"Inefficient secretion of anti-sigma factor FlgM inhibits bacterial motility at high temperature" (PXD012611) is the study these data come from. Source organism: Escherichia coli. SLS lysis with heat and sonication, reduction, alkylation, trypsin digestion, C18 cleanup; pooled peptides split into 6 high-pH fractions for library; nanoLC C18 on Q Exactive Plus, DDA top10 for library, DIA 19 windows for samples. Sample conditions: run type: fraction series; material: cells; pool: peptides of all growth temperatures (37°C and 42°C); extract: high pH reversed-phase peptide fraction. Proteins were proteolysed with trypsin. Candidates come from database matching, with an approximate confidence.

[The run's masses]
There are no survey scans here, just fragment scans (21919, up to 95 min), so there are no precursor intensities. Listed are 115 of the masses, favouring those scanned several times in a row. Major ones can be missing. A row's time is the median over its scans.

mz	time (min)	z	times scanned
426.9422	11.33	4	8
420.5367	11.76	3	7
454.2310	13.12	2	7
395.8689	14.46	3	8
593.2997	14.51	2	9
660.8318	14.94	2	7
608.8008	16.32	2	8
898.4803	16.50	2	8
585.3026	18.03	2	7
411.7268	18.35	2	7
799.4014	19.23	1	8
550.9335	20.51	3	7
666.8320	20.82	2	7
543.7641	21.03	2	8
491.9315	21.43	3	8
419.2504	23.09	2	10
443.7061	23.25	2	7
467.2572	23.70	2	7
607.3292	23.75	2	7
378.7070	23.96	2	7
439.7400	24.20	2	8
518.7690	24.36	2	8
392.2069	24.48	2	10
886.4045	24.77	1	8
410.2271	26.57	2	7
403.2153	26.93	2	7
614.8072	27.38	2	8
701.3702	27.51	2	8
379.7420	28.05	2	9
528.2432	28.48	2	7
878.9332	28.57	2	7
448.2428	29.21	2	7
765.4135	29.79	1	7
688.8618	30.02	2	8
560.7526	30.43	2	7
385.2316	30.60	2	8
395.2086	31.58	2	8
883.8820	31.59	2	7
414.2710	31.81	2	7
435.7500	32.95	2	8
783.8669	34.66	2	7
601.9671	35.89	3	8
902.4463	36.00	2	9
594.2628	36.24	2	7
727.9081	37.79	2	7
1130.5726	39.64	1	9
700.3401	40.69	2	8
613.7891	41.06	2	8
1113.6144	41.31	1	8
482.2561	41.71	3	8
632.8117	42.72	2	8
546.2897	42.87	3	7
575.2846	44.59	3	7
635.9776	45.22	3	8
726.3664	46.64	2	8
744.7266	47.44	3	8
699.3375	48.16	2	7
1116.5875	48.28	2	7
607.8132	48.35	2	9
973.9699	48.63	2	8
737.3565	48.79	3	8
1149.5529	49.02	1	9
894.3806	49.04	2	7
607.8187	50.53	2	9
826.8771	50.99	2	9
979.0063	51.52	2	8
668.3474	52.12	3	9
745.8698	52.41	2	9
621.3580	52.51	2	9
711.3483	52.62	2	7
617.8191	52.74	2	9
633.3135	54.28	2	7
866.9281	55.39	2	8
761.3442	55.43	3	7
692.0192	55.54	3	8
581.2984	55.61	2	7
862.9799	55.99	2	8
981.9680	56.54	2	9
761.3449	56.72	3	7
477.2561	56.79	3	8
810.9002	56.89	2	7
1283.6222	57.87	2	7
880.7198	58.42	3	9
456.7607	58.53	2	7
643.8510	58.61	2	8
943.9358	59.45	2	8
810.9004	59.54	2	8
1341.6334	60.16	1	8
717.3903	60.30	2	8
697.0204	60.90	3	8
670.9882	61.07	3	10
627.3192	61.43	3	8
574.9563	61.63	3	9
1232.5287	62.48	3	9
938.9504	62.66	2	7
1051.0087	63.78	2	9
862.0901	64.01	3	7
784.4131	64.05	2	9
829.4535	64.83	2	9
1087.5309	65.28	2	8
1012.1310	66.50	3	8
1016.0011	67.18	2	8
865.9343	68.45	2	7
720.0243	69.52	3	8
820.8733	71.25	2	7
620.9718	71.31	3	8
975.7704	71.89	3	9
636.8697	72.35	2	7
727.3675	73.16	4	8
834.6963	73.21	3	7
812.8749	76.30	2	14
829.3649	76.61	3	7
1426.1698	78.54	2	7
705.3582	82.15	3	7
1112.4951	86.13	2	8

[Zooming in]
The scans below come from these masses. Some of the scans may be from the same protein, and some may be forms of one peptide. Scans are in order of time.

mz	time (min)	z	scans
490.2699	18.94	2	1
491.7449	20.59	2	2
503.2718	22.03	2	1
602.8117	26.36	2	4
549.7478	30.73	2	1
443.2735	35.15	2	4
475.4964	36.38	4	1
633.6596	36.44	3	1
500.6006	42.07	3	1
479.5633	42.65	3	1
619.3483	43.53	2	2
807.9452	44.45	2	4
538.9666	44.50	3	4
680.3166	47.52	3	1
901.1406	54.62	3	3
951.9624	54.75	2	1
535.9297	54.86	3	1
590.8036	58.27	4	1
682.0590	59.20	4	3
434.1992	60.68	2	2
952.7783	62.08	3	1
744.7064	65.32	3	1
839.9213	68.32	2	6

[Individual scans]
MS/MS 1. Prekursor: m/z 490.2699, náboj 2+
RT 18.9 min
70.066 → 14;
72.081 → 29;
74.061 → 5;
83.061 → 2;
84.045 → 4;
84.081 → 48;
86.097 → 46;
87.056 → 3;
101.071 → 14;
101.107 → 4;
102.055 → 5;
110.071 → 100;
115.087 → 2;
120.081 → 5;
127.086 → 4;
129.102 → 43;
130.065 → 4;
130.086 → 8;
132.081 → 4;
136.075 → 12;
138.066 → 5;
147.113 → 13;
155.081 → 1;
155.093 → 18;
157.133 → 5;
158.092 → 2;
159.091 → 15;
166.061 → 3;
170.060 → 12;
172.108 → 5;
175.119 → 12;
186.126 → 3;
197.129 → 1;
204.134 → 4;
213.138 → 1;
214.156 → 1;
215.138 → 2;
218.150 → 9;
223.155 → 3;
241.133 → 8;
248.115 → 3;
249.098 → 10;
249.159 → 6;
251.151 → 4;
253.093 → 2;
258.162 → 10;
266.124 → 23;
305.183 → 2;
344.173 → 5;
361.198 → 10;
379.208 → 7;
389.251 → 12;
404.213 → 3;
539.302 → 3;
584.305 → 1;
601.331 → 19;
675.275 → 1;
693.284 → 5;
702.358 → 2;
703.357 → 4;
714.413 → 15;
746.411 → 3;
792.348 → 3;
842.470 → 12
Putative IDs:
* HQIPDTIR: 99%
From: Guanine deaminase (guaD, P76641)
Assigned peaks:
  70.066 imm(P)
  74.061 imm(T)
  84.045 imm(Q-NH3)
  86.097 imm(L/I)
  101.071 imm(Q)
  110.071 imm(H)
  158.092 y1-NH3
  175.119 y1
  197.129 internal TI-H2O
  215.138 internal TI
  248.115 b2-H2O
  249.098 b2-NH3
  266.124 b2
  361.198 b3-H2O
  379.208 b3
  389.251 y3
  584.305 y5-NH3
  601.331 y5
  714.413 y6
  842.470 y7

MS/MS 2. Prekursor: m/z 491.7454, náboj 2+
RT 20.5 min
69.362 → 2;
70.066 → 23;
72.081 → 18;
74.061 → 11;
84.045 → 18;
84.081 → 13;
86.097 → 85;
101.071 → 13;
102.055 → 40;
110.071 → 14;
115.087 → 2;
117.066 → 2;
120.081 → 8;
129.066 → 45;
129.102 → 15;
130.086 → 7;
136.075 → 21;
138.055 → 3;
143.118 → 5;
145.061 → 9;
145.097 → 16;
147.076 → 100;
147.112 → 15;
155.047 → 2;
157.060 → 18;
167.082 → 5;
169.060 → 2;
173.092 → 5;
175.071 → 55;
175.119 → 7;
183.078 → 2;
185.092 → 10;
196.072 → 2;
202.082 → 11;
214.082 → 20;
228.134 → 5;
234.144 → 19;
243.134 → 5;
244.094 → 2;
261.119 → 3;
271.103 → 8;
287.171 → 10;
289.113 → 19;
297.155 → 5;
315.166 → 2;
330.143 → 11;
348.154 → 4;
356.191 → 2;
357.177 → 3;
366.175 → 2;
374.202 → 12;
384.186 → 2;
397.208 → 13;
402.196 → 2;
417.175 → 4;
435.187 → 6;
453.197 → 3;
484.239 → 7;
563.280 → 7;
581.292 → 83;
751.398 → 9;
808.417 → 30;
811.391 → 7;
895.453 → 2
Putative IDs:
* SSGGLPSYSK: 99%
From: 1-deoxy-D-xylulose-5-phosphate synthase (dxs, Q8XE76)
Assigned peaks:
  70.066 imm(P)
  84.081 imm(K-NH3)
  86.097 imm(L/I)
  117.066 internal SG-CO
  129.102 y1-H2O
  130.086 y1-NH3
  136.075 imm(Y)
  145.061 internal SG
  147.076 a2
  147.112 y1
  157.060 b2-H2O
  167.082 internal PS-H2O
  175.071 b2
  185.092 internal PS
  202.082 internal SGG
  214.082 b3-H2O
  228.134 internal GGL
  234.144 y2
  261.119 a4
  271.103 b4-H2O
  289.113 b4
  315.166 internal SGGL
  330.143 internal PSY-H2O
  348.154 internal PSY
  374.202 a5
  384.186 b5-H2O
  397.208 y3
  402.196 b5
  435.187 internal PSYS
  484.239 y4
  563.280 y5-H2O
  581.292 y5
  751.398 y7
  808.417 y8
  895.453 y9

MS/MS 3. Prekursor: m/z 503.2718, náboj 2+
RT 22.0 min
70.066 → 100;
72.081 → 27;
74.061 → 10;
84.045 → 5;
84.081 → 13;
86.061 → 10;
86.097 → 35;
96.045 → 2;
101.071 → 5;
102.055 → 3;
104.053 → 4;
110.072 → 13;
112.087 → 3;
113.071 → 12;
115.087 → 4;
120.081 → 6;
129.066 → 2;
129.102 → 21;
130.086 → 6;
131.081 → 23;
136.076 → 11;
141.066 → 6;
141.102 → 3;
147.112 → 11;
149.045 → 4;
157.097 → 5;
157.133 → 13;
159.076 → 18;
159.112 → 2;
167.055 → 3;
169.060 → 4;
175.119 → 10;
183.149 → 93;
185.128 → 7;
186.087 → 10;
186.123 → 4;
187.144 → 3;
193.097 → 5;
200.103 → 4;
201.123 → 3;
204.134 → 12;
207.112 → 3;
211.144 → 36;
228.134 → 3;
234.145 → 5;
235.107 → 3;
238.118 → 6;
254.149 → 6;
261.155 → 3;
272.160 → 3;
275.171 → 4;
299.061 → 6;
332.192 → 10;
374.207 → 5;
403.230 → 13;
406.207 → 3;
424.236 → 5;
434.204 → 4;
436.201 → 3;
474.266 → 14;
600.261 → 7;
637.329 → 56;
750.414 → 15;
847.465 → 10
Putative IDs:
* GTPIYAAGAGK: 99%
From: Uncharacterized lipoprotein YgeR (ygeR, Q46798)
Assigned peaks:
  70.066 imm(P)
  74.061 imm(T)
  84.081 imm(K-NH3)
  86.097 imm(L/I)
  101.071 internal AG-CO
  129.066 internal AG
  129.102 y1-H2O
  130.086 y1-NH3
  131.081 a2
  136.076 imm(Y)
  141.066 b2-H2O
  147.112 y1
  159.076 b2
  183.149 internal PI-CO
  186.087 internal GAG
  186.123 y2-H2O
  200.103 internal AAG
  204.134 y2
  207.112 internal YA-CO
  211.144 internal PI
  228.134 a3
  235.107 internal YA
  238.118 b3-H2O
  275.171 y3
  332.192 y4
  374.207 internal PIY
  403.230 y5
  424.236 y9++
  474.266 y6
  637.329 y7
  750.414 y8
  847.465 y9

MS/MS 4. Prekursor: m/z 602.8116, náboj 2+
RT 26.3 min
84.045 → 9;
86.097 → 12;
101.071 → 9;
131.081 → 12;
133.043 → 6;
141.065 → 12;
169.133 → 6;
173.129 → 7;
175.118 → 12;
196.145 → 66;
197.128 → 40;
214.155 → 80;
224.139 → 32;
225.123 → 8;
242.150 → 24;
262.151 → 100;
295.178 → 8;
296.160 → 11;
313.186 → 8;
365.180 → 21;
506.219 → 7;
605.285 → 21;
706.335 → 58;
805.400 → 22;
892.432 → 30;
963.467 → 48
Putative IDs:
* QLASVTVEDSR: 99%
From: Ribosome-recycling factor (frr, P0A807)
Assigned peaks:
  84.045 imm(E-H2O)
  86.097 imm(L/I)
  101.071 a1
  175.118 y1
  214.155 a2
  224.139 b2-H2O
  225.123 b2-NH3
  242.150 b2
  262.151 y2
  295.178 b3-H2O
  296.160 b3-NH3
  313.186 b3
  506.219 y4
  605.285 y5
  706.335 y6
  805.400 y7
  892.432 y8
  963.467 y9

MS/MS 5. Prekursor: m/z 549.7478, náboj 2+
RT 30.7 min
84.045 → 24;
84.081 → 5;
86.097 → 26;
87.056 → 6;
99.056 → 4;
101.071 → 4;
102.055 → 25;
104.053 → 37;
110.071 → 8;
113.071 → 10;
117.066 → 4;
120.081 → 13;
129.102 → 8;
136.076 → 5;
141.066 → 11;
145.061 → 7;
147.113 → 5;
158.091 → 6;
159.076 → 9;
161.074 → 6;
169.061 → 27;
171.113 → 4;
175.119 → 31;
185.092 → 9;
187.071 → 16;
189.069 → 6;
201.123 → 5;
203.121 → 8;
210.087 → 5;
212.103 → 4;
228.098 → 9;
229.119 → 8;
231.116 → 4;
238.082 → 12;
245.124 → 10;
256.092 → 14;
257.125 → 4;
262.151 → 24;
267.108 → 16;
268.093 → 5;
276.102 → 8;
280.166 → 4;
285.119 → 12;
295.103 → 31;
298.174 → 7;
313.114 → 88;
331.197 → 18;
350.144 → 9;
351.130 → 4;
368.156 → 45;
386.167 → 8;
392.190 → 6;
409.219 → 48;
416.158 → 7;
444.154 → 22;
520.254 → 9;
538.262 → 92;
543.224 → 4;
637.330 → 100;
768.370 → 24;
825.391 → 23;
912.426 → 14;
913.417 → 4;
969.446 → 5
Putative IDs:
* EGSGMVEFSR: 99%
From: 1-deoxy-D-xylulose-5-phosphate synthase (dxs, Q8XE76)
Assigned peaks:
  84.045 imm(E-H2O)
  102.055 a1
  104.053 imm(M)
  117.066 internal GS-CO
  120.081 imm(F)
  145.061 internal GS
  158.091 y1-NH3
  159.076 a2
  161.074 internal GM-CO
  169.061 b2-H2O
  175.119 y1
  187.071 b2
  189.069 internal GM
  201.123 internal VE-CO
  203.121 internal MV-CO
  229.119 internal VE
  231.116 internal MV
  245.124 y2-NH3
  256.092 b3-H2O
  262.151 y2
  276.102 internal SGM
  313.114 b4-H2O
  392.190 y3-NH3
  409.219 y3
  444.154 b5-H2O
  520.254 y4-H2O
  538.262 y4
  543.224 b6-H2O
  637.330 y5
  768.370 y6
  825.391 y7
  912.426 y8
  969.446 y9

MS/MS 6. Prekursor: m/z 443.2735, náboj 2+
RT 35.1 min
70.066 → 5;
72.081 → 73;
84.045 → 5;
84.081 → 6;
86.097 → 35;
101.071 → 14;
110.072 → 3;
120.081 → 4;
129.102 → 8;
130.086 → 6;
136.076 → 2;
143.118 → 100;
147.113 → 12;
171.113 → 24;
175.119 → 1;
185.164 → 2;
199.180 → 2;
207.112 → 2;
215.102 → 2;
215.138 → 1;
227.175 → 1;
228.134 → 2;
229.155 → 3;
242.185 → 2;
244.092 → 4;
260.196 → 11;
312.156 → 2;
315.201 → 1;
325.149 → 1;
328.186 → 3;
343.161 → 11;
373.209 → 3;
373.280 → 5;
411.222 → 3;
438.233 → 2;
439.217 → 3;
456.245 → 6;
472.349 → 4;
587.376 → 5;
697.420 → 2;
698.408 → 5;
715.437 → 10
Putative IDs:
* AVQDVILK: 99%
From: Bifunctional aldehyde-alcohol dehydrogenase AdhE (adhE, P0A9Q8)
Assigned peaks:
  72.081 imm(V)
  84.045 imm(Q-NH3)
  84.081 imm(K-NH3)
  86.097 imm(L/I)
  101.071 imm(Q)
  129.102 y1-H2O
  130.086 y1-NH3
  143.118 a2
  147.113 y1
  171.113 b2
  199.180 internal IL-CO
  215.102 internal DV
  227.175 internal IL
  228.134 internal VQ
  242.185 y2-H2O
  244.092 internal QD
  260.196 y2
  328.186 internal DVI
  343.161 internal VQD
  373.280 y3
  456.245 internal QDVI
  472.349 y4
  587.376 y5
  697.420 y6-H2O
  698.408 y6-NH3
  715.437 y6

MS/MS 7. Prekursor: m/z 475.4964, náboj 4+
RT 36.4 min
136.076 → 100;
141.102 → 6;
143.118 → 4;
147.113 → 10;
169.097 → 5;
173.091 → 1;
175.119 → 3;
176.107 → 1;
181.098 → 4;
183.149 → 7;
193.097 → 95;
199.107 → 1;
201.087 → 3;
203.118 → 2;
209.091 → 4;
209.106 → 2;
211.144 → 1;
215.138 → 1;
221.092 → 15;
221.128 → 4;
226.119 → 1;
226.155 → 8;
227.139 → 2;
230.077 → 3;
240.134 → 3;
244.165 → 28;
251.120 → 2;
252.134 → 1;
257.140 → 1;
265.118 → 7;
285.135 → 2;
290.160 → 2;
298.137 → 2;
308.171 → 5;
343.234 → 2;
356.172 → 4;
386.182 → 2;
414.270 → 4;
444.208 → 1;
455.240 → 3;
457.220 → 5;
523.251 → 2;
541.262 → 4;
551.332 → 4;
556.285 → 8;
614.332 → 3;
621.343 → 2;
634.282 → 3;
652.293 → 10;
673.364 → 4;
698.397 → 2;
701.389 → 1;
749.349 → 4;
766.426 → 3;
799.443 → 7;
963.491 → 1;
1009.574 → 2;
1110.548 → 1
Putative IDs:
* GYEPAEKDPITFHAVPK: 99%
From: 1-deoxy-D-xylulose-5-phosphate synthase (dxs, Q8XE76)
Assigned peaks:
  136.076 imm(Y)
  141.102 internal PA-CO
  147.113 y1
  169.097 internal PA
  173.091 internal AE-CO
  183.149 internal PI-CO
  193.097 a2
  201.087 internal AE
  211.144 internal PI
  215.138 internal IT
  221.092 b2
  226.155 y2-H2O
  227.139 y2-NH3
  244.165 y2
  257.140 internal FH-CO
  285.135 internal FH
  298.137 internal EPA
  308.171 internal HAV
  343.234 y3
  356.172 internal FHA
  386.182 internal TFH
  414.270 y4
  444.208 internal AEKD
  455.240 internal FHAV
  457.220 internal TFHA
  541.262 internal PAEKD
  551.332 y5
  698.397 y6
  799.443 y7
  1009.574 y9

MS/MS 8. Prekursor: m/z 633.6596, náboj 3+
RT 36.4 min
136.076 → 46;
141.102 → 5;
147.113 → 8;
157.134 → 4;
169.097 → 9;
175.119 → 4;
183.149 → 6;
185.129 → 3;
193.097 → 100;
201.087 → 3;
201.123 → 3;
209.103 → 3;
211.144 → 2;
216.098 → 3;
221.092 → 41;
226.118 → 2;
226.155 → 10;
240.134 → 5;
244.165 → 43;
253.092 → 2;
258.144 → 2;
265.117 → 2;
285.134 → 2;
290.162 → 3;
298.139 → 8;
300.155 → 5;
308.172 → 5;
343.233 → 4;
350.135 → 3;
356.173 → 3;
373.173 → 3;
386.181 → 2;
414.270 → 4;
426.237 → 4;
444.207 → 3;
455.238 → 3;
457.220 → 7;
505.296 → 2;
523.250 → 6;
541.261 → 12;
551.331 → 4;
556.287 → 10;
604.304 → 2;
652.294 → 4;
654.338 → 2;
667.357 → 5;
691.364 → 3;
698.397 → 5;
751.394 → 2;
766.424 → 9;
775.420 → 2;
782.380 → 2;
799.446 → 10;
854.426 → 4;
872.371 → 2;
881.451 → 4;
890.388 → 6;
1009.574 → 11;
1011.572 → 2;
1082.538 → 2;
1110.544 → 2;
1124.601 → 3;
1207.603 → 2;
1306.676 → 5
Same neutral mass as scan 7, at another charge and at about the same time. Recurring here: that scan's y1, y2, y3, y4, y5, y6, y7 and y9.
Putative IDs:
* GYEPAEKDPITFHAVPK: 99%
From: 1-deoxy-D-xylulose-5-phosphate synthase (dxs, Q8XE76)
Assigned peaks:
  136.076 imm(Y)
  141.102 internal PA-CO
  147.113 y1
  169.097 internal PA
  183.149 internal PI-CO
  193.097 a2
  201.087 internal AE
  209.103 internal HA
  211.144 internal PI
  221.092 b2
  226.155 y2-H2O
  240.134 internal EK-H2O
  244.165 y2
  258.144 internal EK
  285.134 internal FH
  298.139 internal EPA
  308.172 internal HAV
  343.233 y3
  350.135 b3
  356.173 internal FHA
  373.173 internal EKD
  386.181 internal TFH
  414.270 y4
  426.237 internal PAEK
  444.207 internal AEKD
  455.238 internal FHAV
  457.220 internal TFHA
  505.296 y9++
  541.261 internal PAEKD
  551.331 y5
  667.357 internal PITFHA
  698.397 y6
  775.420 y14++
  799.446 y7
  872.371 b8-H2O
  890.388 b8
  1009.574 y9
  1124.601 y10

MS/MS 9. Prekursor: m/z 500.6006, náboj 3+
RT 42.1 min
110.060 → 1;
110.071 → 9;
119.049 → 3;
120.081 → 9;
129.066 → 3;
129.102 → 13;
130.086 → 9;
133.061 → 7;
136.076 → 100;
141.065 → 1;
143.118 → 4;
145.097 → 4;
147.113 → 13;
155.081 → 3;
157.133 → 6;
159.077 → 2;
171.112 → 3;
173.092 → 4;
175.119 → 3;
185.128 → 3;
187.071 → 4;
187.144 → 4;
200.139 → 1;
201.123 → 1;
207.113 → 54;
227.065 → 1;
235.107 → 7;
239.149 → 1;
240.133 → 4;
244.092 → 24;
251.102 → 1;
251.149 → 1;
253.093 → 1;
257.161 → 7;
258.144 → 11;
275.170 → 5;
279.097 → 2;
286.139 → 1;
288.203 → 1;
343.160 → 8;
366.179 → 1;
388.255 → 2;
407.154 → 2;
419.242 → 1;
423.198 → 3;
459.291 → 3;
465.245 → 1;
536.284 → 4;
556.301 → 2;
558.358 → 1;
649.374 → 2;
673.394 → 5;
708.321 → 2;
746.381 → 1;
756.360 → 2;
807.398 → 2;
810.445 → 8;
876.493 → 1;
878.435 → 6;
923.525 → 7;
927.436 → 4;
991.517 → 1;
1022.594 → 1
Putative IDs:
* AYDQVLHDVAIQK: 99%
From: 1-deoxy-D-xylulose-5-phosphate synthase (dxs, Q8XE76)
Assigned peaks:
  110.071 imm(H)
  129.102 y1-H2O
  130.086 y1-NH3
  136.076 imm(Y)
  143.118 internal VA-CO
  147.113 y1
  157.133 internal AI-CO
  171.112 internal VA
  185.128 internal AI
  207.113 a2
  235.107 b2
  244.092 internal DQ
  251.102 internal YD-CO
  251.149 internal LH
  253.093 internal HD
  257.161 y2-H2O
  258.144 y2-NH3
  275.170 y2
  279.097 internal YD
  286.139 internal DVA
  343.160 internal DQV
  366.179 internal LHD
  388.255 y3
  407.154 internal YDQ
  423.198 internal HDVA
  459.291 y4
  465.245 internal VLHD
  558.358 y5
  673.394 y6
  810.445 y7
  923.525 y8
  1022.594 y9

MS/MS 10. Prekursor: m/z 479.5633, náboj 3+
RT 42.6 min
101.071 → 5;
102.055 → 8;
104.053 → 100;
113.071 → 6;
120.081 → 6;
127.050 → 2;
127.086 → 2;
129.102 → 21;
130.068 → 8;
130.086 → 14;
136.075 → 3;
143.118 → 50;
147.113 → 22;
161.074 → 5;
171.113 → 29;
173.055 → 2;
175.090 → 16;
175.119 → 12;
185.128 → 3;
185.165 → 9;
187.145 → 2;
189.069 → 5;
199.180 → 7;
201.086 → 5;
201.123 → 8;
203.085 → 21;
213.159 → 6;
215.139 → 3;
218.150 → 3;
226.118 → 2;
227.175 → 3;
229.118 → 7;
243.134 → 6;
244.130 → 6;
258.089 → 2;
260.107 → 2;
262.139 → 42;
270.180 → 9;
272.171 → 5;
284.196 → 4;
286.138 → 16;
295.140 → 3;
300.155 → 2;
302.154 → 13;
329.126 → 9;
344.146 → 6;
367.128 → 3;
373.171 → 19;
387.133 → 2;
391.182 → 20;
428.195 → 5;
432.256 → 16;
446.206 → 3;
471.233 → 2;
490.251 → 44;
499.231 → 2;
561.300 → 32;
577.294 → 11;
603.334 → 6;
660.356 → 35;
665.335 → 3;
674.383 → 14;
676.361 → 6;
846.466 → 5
Putative IDs:
* MAVAESGMGIVEDK: 99%
From: Bifunctional aldehyde-alcohol dehydrogenase AdhE (adhE, P0A9Q8)
Assigned peaks:
  102.055 imm(E)
  104.053 imm(M)
  129.102 y1-H2O
  130.086 y1-NH3
  143.118 internal AV-CO
  147.113 y1
  161.074 internal GM-CO
  171.113 internal AV
  175.090 a2
  185.165 internal IV-CO
  189.069 internal GM
  201.086 internal AE
  201.123 internal VE-CO
  203.085 b2
  213.159 internal IV
  229.118 internal VE
  244.130 y2-H2O
  262.139 y2
  270.180 internal GIV
  300.155 internal VAE
  302.154 b3
  344.146 internal VED
  373.171 y3-H2O
  391.182 y3
  490.251 y4
  603.334 y5
  660.356 y6
Probable co-eluting peptide: GDLLEGISR [z=2] - b2 173.055, y1 175.119, b3 286.138, y4 432.256, y5 561.300, y6 674.383

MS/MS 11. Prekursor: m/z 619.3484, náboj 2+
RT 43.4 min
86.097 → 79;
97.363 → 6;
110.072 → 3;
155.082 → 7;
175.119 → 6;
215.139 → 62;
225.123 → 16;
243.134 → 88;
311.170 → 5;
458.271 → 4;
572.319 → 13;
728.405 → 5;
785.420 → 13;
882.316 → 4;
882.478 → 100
Putative IDs:
* ELIPGGVNSPVR: 99%
From: Glutamate-1-semialdehyde 2,1-aminomutase (hemL, P23893)
Assigned peaks:
  86.097 imm(L/I)
  155.082 internal PG
  175.119 y1
  215.139 a2
  225.123 b2-H2O
  243.134 b2
  311.170 internal PGGV
  458.271 y4
  572.319 y5
  728.405 y7
  785.420 y8
  882.478 y9

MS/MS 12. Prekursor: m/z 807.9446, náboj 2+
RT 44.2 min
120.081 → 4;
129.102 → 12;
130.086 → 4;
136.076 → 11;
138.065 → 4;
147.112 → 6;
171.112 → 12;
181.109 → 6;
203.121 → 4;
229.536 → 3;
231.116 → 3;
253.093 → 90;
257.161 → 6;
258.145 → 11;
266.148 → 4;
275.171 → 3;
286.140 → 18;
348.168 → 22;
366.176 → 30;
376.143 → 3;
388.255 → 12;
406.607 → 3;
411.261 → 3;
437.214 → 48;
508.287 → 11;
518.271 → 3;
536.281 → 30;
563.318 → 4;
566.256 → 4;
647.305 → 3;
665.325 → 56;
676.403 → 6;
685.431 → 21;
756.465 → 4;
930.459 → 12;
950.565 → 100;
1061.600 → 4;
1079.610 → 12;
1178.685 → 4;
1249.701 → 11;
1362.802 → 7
Putative IDs:
* HDLAVEPPAPTVLQK: 99%
From: Phosphopentomutase (deoB, P0A6K8)
Assigned peaks:
  129.102 y1-H2O
  130.086 y1-NH3
  147.112 y1
  171.112 internal AV
  253.093 b2
  257.161 y2-H2O
  258.145 y2-NH3
  266.148 internal PPA
  275.171 y2
  348.168 b3-H2O
  366.176 b3
  388.255 y3
  411.261 internal PTVL
  437.214 b4
  508.287 a5
  518.271 b5-H2O
  536.281 b5
  563.318 internal PPAPTV
  647.305 b6-H2O
  665.325 b6
  685.431 y6
  756.465 y7
  930.459 b9
  950.565 y9
  1061.600 y10-H2O
  1079.610 y10
  1178.685 y11
  1249.701 y12
  1362.802 y13

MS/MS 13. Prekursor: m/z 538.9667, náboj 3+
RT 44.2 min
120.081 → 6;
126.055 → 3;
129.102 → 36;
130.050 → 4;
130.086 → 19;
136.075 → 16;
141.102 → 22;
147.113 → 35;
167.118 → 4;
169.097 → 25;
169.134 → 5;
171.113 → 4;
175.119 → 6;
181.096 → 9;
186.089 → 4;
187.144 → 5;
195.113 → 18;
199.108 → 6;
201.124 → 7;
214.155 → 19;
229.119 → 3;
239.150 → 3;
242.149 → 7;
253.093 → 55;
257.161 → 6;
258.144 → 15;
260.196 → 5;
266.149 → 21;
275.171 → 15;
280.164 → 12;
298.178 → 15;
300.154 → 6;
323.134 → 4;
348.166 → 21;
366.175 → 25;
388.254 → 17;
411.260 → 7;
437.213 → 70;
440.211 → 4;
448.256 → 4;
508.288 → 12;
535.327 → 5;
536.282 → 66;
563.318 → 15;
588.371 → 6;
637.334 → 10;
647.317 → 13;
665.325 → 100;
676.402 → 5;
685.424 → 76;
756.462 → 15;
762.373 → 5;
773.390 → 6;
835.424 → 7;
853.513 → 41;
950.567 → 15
The same neutral mass as scan 12, at another charge and at about the same time. Shared peaks include scan 12's b5, b6, y1, y2, y3, y6, y7 and y9.
Putative IDs:
* HDLAVEPPAPTVLQK: 99%
From: Phosphopentomutase (deoB, P0A6K8)
Assigned peaks:
  129.102 y1-H2O
  130.086 y1-NH3
  141.102 internal PA-CO
  147.113 y1
  167.118 internal PP-CO
  169.097 internal PA
  171.113 internal AV
  181.096 internal PT-H2O
  195.113 internal PP
  199.108 internal PT
  201.124 internal TV
  214.155 internal LQ-CO
  229.119 internal DL
  242.149 internal LQ
  253.093 b2
  257.161 y2-H2O
  258.144 y2-NH3
  266.149 internal PPA
  275.171 y2
  280.164 internal PTV-H2O
  298.178 internal PTV
  300.154 internal DLA
  348.166 b3-H2O
  366.175 b3
  388.254 y3
  411.260 internal PTVL
  437.213 b4
  508.288 a5
  536.282 b5
  563.318 internal PPAPTV
  588.371 y5
  647.317 b6-H2O
  665.325 b6
  685.424 y6
  756.462 y7
  762.373 b7
  853.513 y8
  950.567 y9

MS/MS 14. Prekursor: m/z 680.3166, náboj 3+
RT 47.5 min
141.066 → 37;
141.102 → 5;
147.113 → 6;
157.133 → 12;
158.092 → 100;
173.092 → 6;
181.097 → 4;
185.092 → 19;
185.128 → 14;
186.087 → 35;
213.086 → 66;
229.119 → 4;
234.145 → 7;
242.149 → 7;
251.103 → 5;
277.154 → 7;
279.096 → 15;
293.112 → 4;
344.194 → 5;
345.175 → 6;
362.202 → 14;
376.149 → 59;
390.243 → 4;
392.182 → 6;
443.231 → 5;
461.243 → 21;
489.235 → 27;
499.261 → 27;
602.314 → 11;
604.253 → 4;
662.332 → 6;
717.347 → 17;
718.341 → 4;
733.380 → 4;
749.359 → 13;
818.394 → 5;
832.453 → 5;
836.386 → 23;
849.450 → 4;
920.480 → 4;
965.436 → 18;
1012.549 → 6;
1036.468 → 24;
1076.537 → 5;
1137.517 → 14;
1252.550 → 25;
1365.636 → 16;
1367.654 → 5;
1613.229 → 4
Putative IDs:
* NAPDYLLDTAESSYHQSK: 99%
From: Guanine deaminase (guaD, P76641)
Assigned peaks:
  147.113 y1
  158.092 a2
  173.092 y3-NH3++
  185.092 internal PD-CO
  186.087 b2
  213.086 internal PD
  229.119 internal LD
  234.145 y2
  251.103 internal SY
  277.154 internal YL
  279.096 internal DY
  344.194 y3-H2O
  345.175 y3-NH3
  362.202 y3
  376.149 internal PDY
  392.182 internal DYL
  489.235 internal PDYL
  499.261 y4
  662.332 y5
  717.347 internal PDYLLD
  749.359 y6
  818.394 y7-H2O
  836.386 y7
  965.436 y8
  1036.468 y9
  1137.517 y10
  1252.550 y11
  1365.636 y12

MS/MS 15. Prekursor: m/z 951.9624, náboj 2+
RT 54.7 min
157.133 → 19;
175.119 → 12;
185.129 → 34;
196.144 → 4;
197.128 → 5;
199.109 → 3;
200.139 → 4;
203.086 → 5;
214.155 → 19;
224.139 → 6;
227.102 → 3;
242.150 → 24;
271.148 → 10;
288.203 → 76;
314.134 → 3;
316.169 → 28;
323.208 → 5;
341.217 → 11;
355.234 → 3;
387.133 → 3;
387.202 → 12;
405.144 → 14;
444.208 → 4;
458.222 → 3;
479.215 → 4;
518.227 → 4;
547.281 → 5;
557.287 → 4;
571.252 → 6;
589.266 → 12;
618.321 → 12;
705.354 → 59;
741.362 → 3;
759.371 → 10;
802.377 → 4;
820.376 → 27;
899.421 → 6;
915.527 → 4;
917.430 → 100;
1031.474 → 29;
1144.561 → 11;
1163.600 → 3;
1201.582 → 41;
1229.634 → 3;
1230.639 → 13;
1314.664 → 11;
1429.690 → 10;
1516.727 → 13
Putative IDs:
* AIMASDLGLNPN(+0.98)SAGSDIR: 99%
From: Ribosome-recycling factor (frr, P0A807)
Assigned peaks:
  157.133 a2
  175.119 y1
  185.129 b2
  203.086 internal MA
  288.203 y2
  316.169 b3
  387.202 b4
  405.144 internal MASD
  547.281 y5
  571.252 b6-H2O
  589.266 b6
  618.321 y6
  705.354 y7
  741.362 b8-H2O
  759.371 b8
  802.377 y8-H2O
  820.376 y8
  899.421 y9-H2O
  917.430 y9
  1031.474 y10
  1144.561 y11
  1201.582 y12
  1314.664 y13
  1429.690 y14
  1516.727 y15

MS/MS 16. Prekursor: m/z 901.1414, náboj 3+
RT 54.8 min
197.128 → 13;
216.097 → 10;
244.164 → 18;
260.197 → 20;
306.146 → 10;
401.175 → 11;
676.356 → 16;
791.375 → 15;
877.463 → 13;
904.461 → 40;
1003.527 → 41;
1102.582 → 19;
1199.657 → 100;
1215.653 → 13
Putative IDs:
* AAYSSGKPAIGVGAGNTPVVIDETADIK: 90%
From: Bifunctional aldehyde-alcohol dehydrogenase AdhE (adhE, P0A9Q8)
Assigned peaks:
  197.128 internal PV
  216.097 internal NT
  260.197 y2
  306.146 b3
  676.356 y6
  791.375 y7
  877.463 y27+++
  904.461 y8
  1003.527 b11
  1102.582 b12
  1199.657 y11

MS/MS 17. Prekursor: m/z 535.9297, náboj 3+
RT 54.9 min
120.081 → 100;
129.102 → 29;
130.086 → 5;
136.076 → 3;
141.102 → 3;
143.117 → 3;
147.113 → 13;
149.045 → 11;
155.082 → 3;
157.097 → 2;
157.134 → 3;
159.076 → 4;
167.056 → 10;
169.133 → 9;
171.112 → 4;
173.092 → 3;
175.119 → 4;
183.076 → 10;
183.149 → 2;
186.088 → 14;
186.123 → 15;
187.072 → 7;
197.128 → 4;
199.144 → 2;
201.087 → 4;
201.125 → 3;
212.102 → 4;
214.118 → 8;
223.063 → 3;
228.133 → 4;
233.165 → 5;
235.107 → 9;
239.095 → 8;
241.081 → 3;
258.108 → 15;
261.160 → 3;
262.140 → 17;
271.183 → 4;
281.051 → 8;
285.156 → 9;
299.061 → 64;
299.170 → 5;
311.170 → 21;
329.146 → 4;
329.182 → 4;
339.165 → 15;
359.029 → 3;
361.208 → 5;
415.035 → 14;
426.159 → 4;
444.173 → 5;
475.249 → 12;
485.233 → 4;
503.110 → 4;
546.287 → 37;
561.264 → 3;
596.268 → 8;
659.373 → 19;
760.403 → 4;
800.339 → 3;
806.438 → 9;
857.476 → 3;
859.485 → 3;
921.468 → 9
Putative IDs:
* EAGVQEADFLANVDK: 99%
From: Bifunctional aldehyde-alcohol dehydrogenase AdhE (adhE, P0A9Q8)
Assigned peaks:
  120.081 imm(F)
  129.102 y1-H2O
  130.086 y1-NH3
  147.113 y1
  157.097 internal GV
  159.076 internal AD-CO
  173.092 a2
  183.076 b2-H2O
  186.088 internal AN
  186.123 internal NV-CO
  187.072 internal AD
  201.087 b2
  214.118 internal NV
  228.133 internal VQ
  233.165 internal FL-CO
  258.108 b3
  261.160 internal FL
  262.140 y2
  285.156 internal GVQ
  299.170 internal LAN
  329.146 internal QEA
  339.165 b4-H2O
  361.208 y3
  444.173 internal QEAD
  475.249 y4
  485.233 b5
  546.287 y5
  596.268 b6-H2O
  659.373 y6
  800.339 b8
  806.438 y7
  921.468 y8

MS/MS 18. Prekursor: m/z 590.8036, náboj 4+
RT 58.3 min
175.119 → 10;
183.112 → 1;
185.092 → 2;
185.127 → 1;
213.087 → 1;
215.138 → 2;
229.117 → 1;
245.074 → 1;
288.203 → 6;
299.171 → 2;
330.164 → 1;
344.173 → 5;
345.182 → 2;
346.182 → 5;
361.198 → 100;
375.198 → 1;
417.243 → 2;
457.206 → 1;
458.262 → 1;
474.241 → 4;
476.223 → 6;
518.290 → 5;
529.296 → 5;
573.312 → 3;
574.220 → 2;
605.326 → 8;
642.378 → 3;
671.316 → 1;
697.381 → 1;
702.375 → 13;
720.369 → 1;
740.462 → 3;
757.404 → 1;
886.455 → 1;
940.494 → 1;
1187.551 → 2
Putative IDs:
* KTDLALDEWDKEITPSTELR: 99%
From: Uncharacterized protein YeaO (yeaO, P76243)
Assigned peaks:
  175.119 y1
  288.203 y2
  330.164 internal TDL
  345.182 b3
  417.243 y3
  458.262 b4
  518.290 y4
  529.296 b5
  605.326 y5
  642.378 b6
  702.375 y6
  757.404 b7
  886.455 b8
  1187.551 b10

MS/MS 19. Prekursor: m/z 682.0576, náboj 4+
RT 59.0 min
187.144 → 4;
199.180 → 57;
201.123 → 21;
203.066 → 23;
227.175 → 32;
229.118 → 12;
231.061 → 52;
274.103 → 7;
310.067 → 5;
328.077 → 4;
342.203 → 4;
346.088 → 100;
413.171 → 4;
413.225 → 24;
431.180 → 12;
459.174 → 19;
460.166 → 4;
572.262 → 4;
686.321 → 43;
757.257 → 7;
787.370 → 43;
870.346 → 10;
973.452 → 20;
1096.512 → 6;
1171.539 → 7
Putative IDs:
* DDDILILTADHGC(+57.02)DPTWTGTDHTR: 90%
From: Phosphopentomutase (deoB, P0A6K8)
Assigned peaks:
  199.180 internal IL-CO
  201.123 internal DI-CO
  203.066 a2
  227.175 internal IL
  229.118 internal DI
  231.061 b2
  274.103 internal GTD
  328.077 b3-H2O
  342.203 internal DIL
  346.088 b3
  413.225 y3
  431.180 a4
  459.174 b4
  572.262 b5
  686.321 y6
  787.370 y7
  973.452 y8
  1171.539 y10

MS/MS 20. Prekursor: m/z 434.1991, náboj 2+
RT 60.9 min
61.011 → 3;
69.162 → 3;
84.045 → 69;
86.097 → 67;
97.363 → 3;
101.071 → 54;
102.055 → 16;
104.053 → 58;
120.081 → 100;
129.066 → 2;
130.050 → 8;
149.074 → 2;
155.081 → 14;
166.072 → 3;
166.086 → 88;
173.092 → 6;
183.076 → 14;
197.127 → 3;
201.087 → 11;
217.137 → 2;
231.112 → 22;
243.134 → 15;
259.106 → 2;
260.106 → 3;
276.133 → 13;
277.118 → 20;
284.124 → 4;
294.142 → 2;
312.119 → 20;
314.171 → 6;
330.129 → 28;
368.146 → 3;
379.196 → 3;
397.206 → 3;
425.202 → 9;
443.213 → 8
Putative IDs:
* EAELMQF: 99%
From: Ribosome-recycling factor (frr, P0A807)
Assigned peaks:
  84.045 imm(E-H2O)
  86.097 imm(L/I)
  101.071 imm(Q)
  102.055 a1
  104.053 imm(M)
  120.081 imm(F)
  166.086 y1
  173.092 a2
  183.076 b2-H2O
  201.087 b2
  243.134 internal EL
  260.106 internal MQ
  276.133 y2-H2O
  277.118 y2-NH3
  294.142 y2
  312.119 b3-H2O
  314.171 internal AEL
  330.129 b3
  443.213 b4

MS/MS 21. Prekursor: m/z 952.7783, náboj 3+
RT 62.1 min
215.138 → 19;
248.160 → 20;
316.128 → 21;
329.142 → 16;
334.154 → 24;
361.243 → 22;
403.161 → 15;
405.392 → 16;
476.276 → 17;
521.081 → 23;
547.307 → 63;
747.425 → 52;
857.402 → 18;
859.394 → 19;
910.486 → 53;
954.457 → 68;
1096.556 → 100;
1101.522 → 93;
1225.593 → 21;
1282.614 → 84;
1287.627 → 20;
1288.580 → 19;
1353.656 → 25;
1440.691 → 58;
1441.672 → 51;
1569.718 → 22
Putative IDs: no confident match

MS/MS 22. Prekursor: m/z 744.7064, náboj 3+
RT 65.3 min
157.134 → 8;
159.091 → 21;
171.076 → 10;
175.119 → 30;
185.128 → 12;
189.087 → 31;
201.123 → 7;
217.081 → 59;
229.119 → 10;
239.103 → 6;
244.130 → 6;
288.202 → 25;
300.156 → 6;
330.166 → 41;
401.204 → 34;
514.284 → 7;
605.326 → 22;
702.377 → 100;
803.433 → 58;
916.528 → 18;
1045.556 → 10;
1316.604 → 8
Relative to scan 18, the neutral mass is about 128.09 Da lighter. Recurring here: that scan's y1, y2, y5 and y6. Moved by the same mass: that scan's b4 to 330.166 (b3 here), b5 to 401.204 (b4 here), b6 to 514.284 (b5 here).
Putative IDs:
* TDLALDEWDKEITPSTELR: 99%
From: Uncharacterized protein YeaO (yeaO, P76243)
Assigned peaks:
  157.134 internal LA-CO
  159.091 imm(W)
  175.119 y1
  185.128 internal LA
  189.087 a2
  201.123 internal DL-CO
  217.081 b2
  229.119 internal DL
  244.130 internal DK
  288.202 y2
  300.156 internal DLA
  330.166 b3
  401.204 b4
  514.284 b5
  605.326 y5
  702.377 y6
  803.433 y7
  1045.556 y9
  1316.604 b11

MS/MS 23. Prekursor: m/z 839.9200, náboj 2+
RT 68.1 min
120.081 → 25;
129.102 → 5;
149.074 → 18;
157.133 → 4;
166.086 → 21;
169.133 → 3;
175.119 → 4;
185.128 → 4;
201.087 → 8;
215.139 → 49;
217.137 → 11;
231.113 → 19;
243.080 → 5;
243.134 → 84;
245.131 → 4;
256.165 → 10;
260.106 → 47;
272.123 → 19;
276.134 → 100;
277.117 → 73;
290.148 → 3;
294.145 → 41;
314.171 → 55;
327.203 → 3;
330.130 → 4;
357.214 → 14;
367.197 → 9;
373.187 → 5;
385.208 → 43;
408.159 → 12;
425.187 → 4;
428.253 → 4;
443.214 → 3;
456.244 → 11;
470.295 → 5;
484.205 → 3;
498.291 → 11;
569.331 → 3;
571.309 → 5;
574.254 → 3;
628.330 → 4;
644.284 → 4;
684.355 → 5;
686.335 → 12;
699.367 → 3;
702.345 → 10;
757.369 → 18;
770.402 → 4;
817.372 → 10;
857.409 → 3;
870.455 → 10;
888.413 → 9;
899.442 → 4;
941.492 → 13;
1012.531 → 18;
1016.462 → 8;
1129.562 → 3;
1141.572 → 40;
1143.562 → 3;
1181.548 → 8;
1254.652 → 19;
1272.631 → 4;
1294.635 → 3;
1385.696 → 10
Compared with scan 20, this peptide measures about 811.44 Da heavier. The peaks in common include scan 20's y1 and y2. Moved by the same mass: scan 20's b2 to 1012.531 (b10 here), b3 to 1141.572 (b11 here), b4 to 1254.652 (b12 here).
Putative IDs:
* IEAALADKEAELMQF: 99%
From: Ribosome-recycling factor (frr, P0A807)
Assigned peaks:
  120.081 imm(F)
  157.133 internal AL-CO
  166.086 y1
  185.128 internal AL
  201.087 internal EA
  215.139 a2
  217.137 internal LM-CO
  243.134 b2
  245.131 internal LM
  256.165 internal AAL
  260.106 internal MQ
  272.123 internal EAA
  276.134 y2-H2O
  277.117 y2-NH3
  294.145 y2
  314.171 b3
  327.203 internal AALA
  330.130 internal EAE
  357.214 a4
  367.197 b4-H2O
  373.187 internal LMQ
  385.208 b4
  408.159 y3-NH3
  425.187 y3
  428.253 internal LADK
  443.214 internal EAEL
  470.295 a5
  498.291 b5
  569.331 b6
  684.355 b7
  941.492 b9
  1012.531 b10
  1141.572 b11
  1181.548 y10
  1254.652 b12
  1294.635 y11
  1385.696 b13

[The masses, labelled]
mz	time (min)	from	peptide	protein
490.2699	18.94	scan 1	HQIPDTIR	guaD
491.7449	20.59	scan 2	SSGGLPSYSK	dxs
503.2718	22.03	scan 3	GTPIYAAGAGK	ygeR
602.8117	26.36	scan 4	QLASVTVEDSR	frr
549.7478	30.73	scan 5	EGSGMVEFSR	dxs
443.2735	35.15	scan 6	AVQDVILK	adhE
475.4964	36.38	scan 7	GYEPAEKDPITFHAVPK	dxs
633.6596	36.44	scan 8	GYEPAEKDPITFHAVPK	dxs
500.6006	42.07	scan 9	AYDQVLHDVAIQK	dxs
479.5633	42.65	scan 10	MAVAESGMGIVEDK	adhE
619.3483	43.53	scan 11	ELIPGGVNSPVR	hemL
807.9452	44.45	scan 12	HDLAVEPPAPTVLQK	deoB
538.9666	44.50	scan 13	HDLAVEPPAPTVLQK	deoB
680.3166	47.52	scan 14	NAPDYLLDTAESSYHQSK	guaD
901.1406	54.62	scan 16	AAYSSGKPAIGVGAGNTPVVIDETADIK	adhE
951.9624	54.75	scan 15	AIMASDLGLNPN(+0.98)SAGSDIR	frr
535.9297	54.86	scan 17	EAGVQEADFLANVDK	adhE
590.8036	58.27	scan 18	KTDLALDEWDKEITPSTELR	yeaO
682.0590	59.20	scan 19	DDDILILTADHGC(+57.02)DPTWTGTDHTR	deoB
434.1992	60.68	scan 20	EAELMQF	frr
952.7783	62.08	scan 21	unassigned	-
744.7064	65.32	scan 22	TDLALDEWDKEITPSTELR	yeaO
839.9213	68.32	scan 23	IEAALADKEAELMQF	frr

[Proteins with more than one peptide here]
- Scans 1 and 14: 2 peptides of Guanine deaminase (guaD, P76641). These scans cover residues 58-65 and 173-190 of its 439 residues.
- Scans 2, 5, 7, 8 and 9: 4 peptides of 1-deoxy-D-xylulose-5-phosphate synthase (dxs, Q8XE76). These scans cover residues 287-303, 314-323, 348-357 and 399-411 of its 620 residues.
- Scans 4, 15, 20 and 23: 4 peptides of Ribosome-recycling factor (frr, P0A807). These scans cover residues 53-63, 81-99 and 171-185 of its 185 residues.
- Scans 6, 10, 16 and 17: 4 peptides of Bifunctional aldehyde-alcohol dehydrogenase AdhE (adhE, P0A9Q8). These scans cover residues 52-65, 201-228, 281-288 and 817-831 of its 891 residues.
- Scans 12, 13 and 19: 2 peptides of Phosphopentomutase (deoB, P0A6K8). These scans cover residues 231-245 and 338-361 of its 407 residues.
- Scans 18 and 22: 2 peptides of Uncharacterized protein YeaO (yeaO, P76243). These scans cover residues 32-51 of its 115 residues.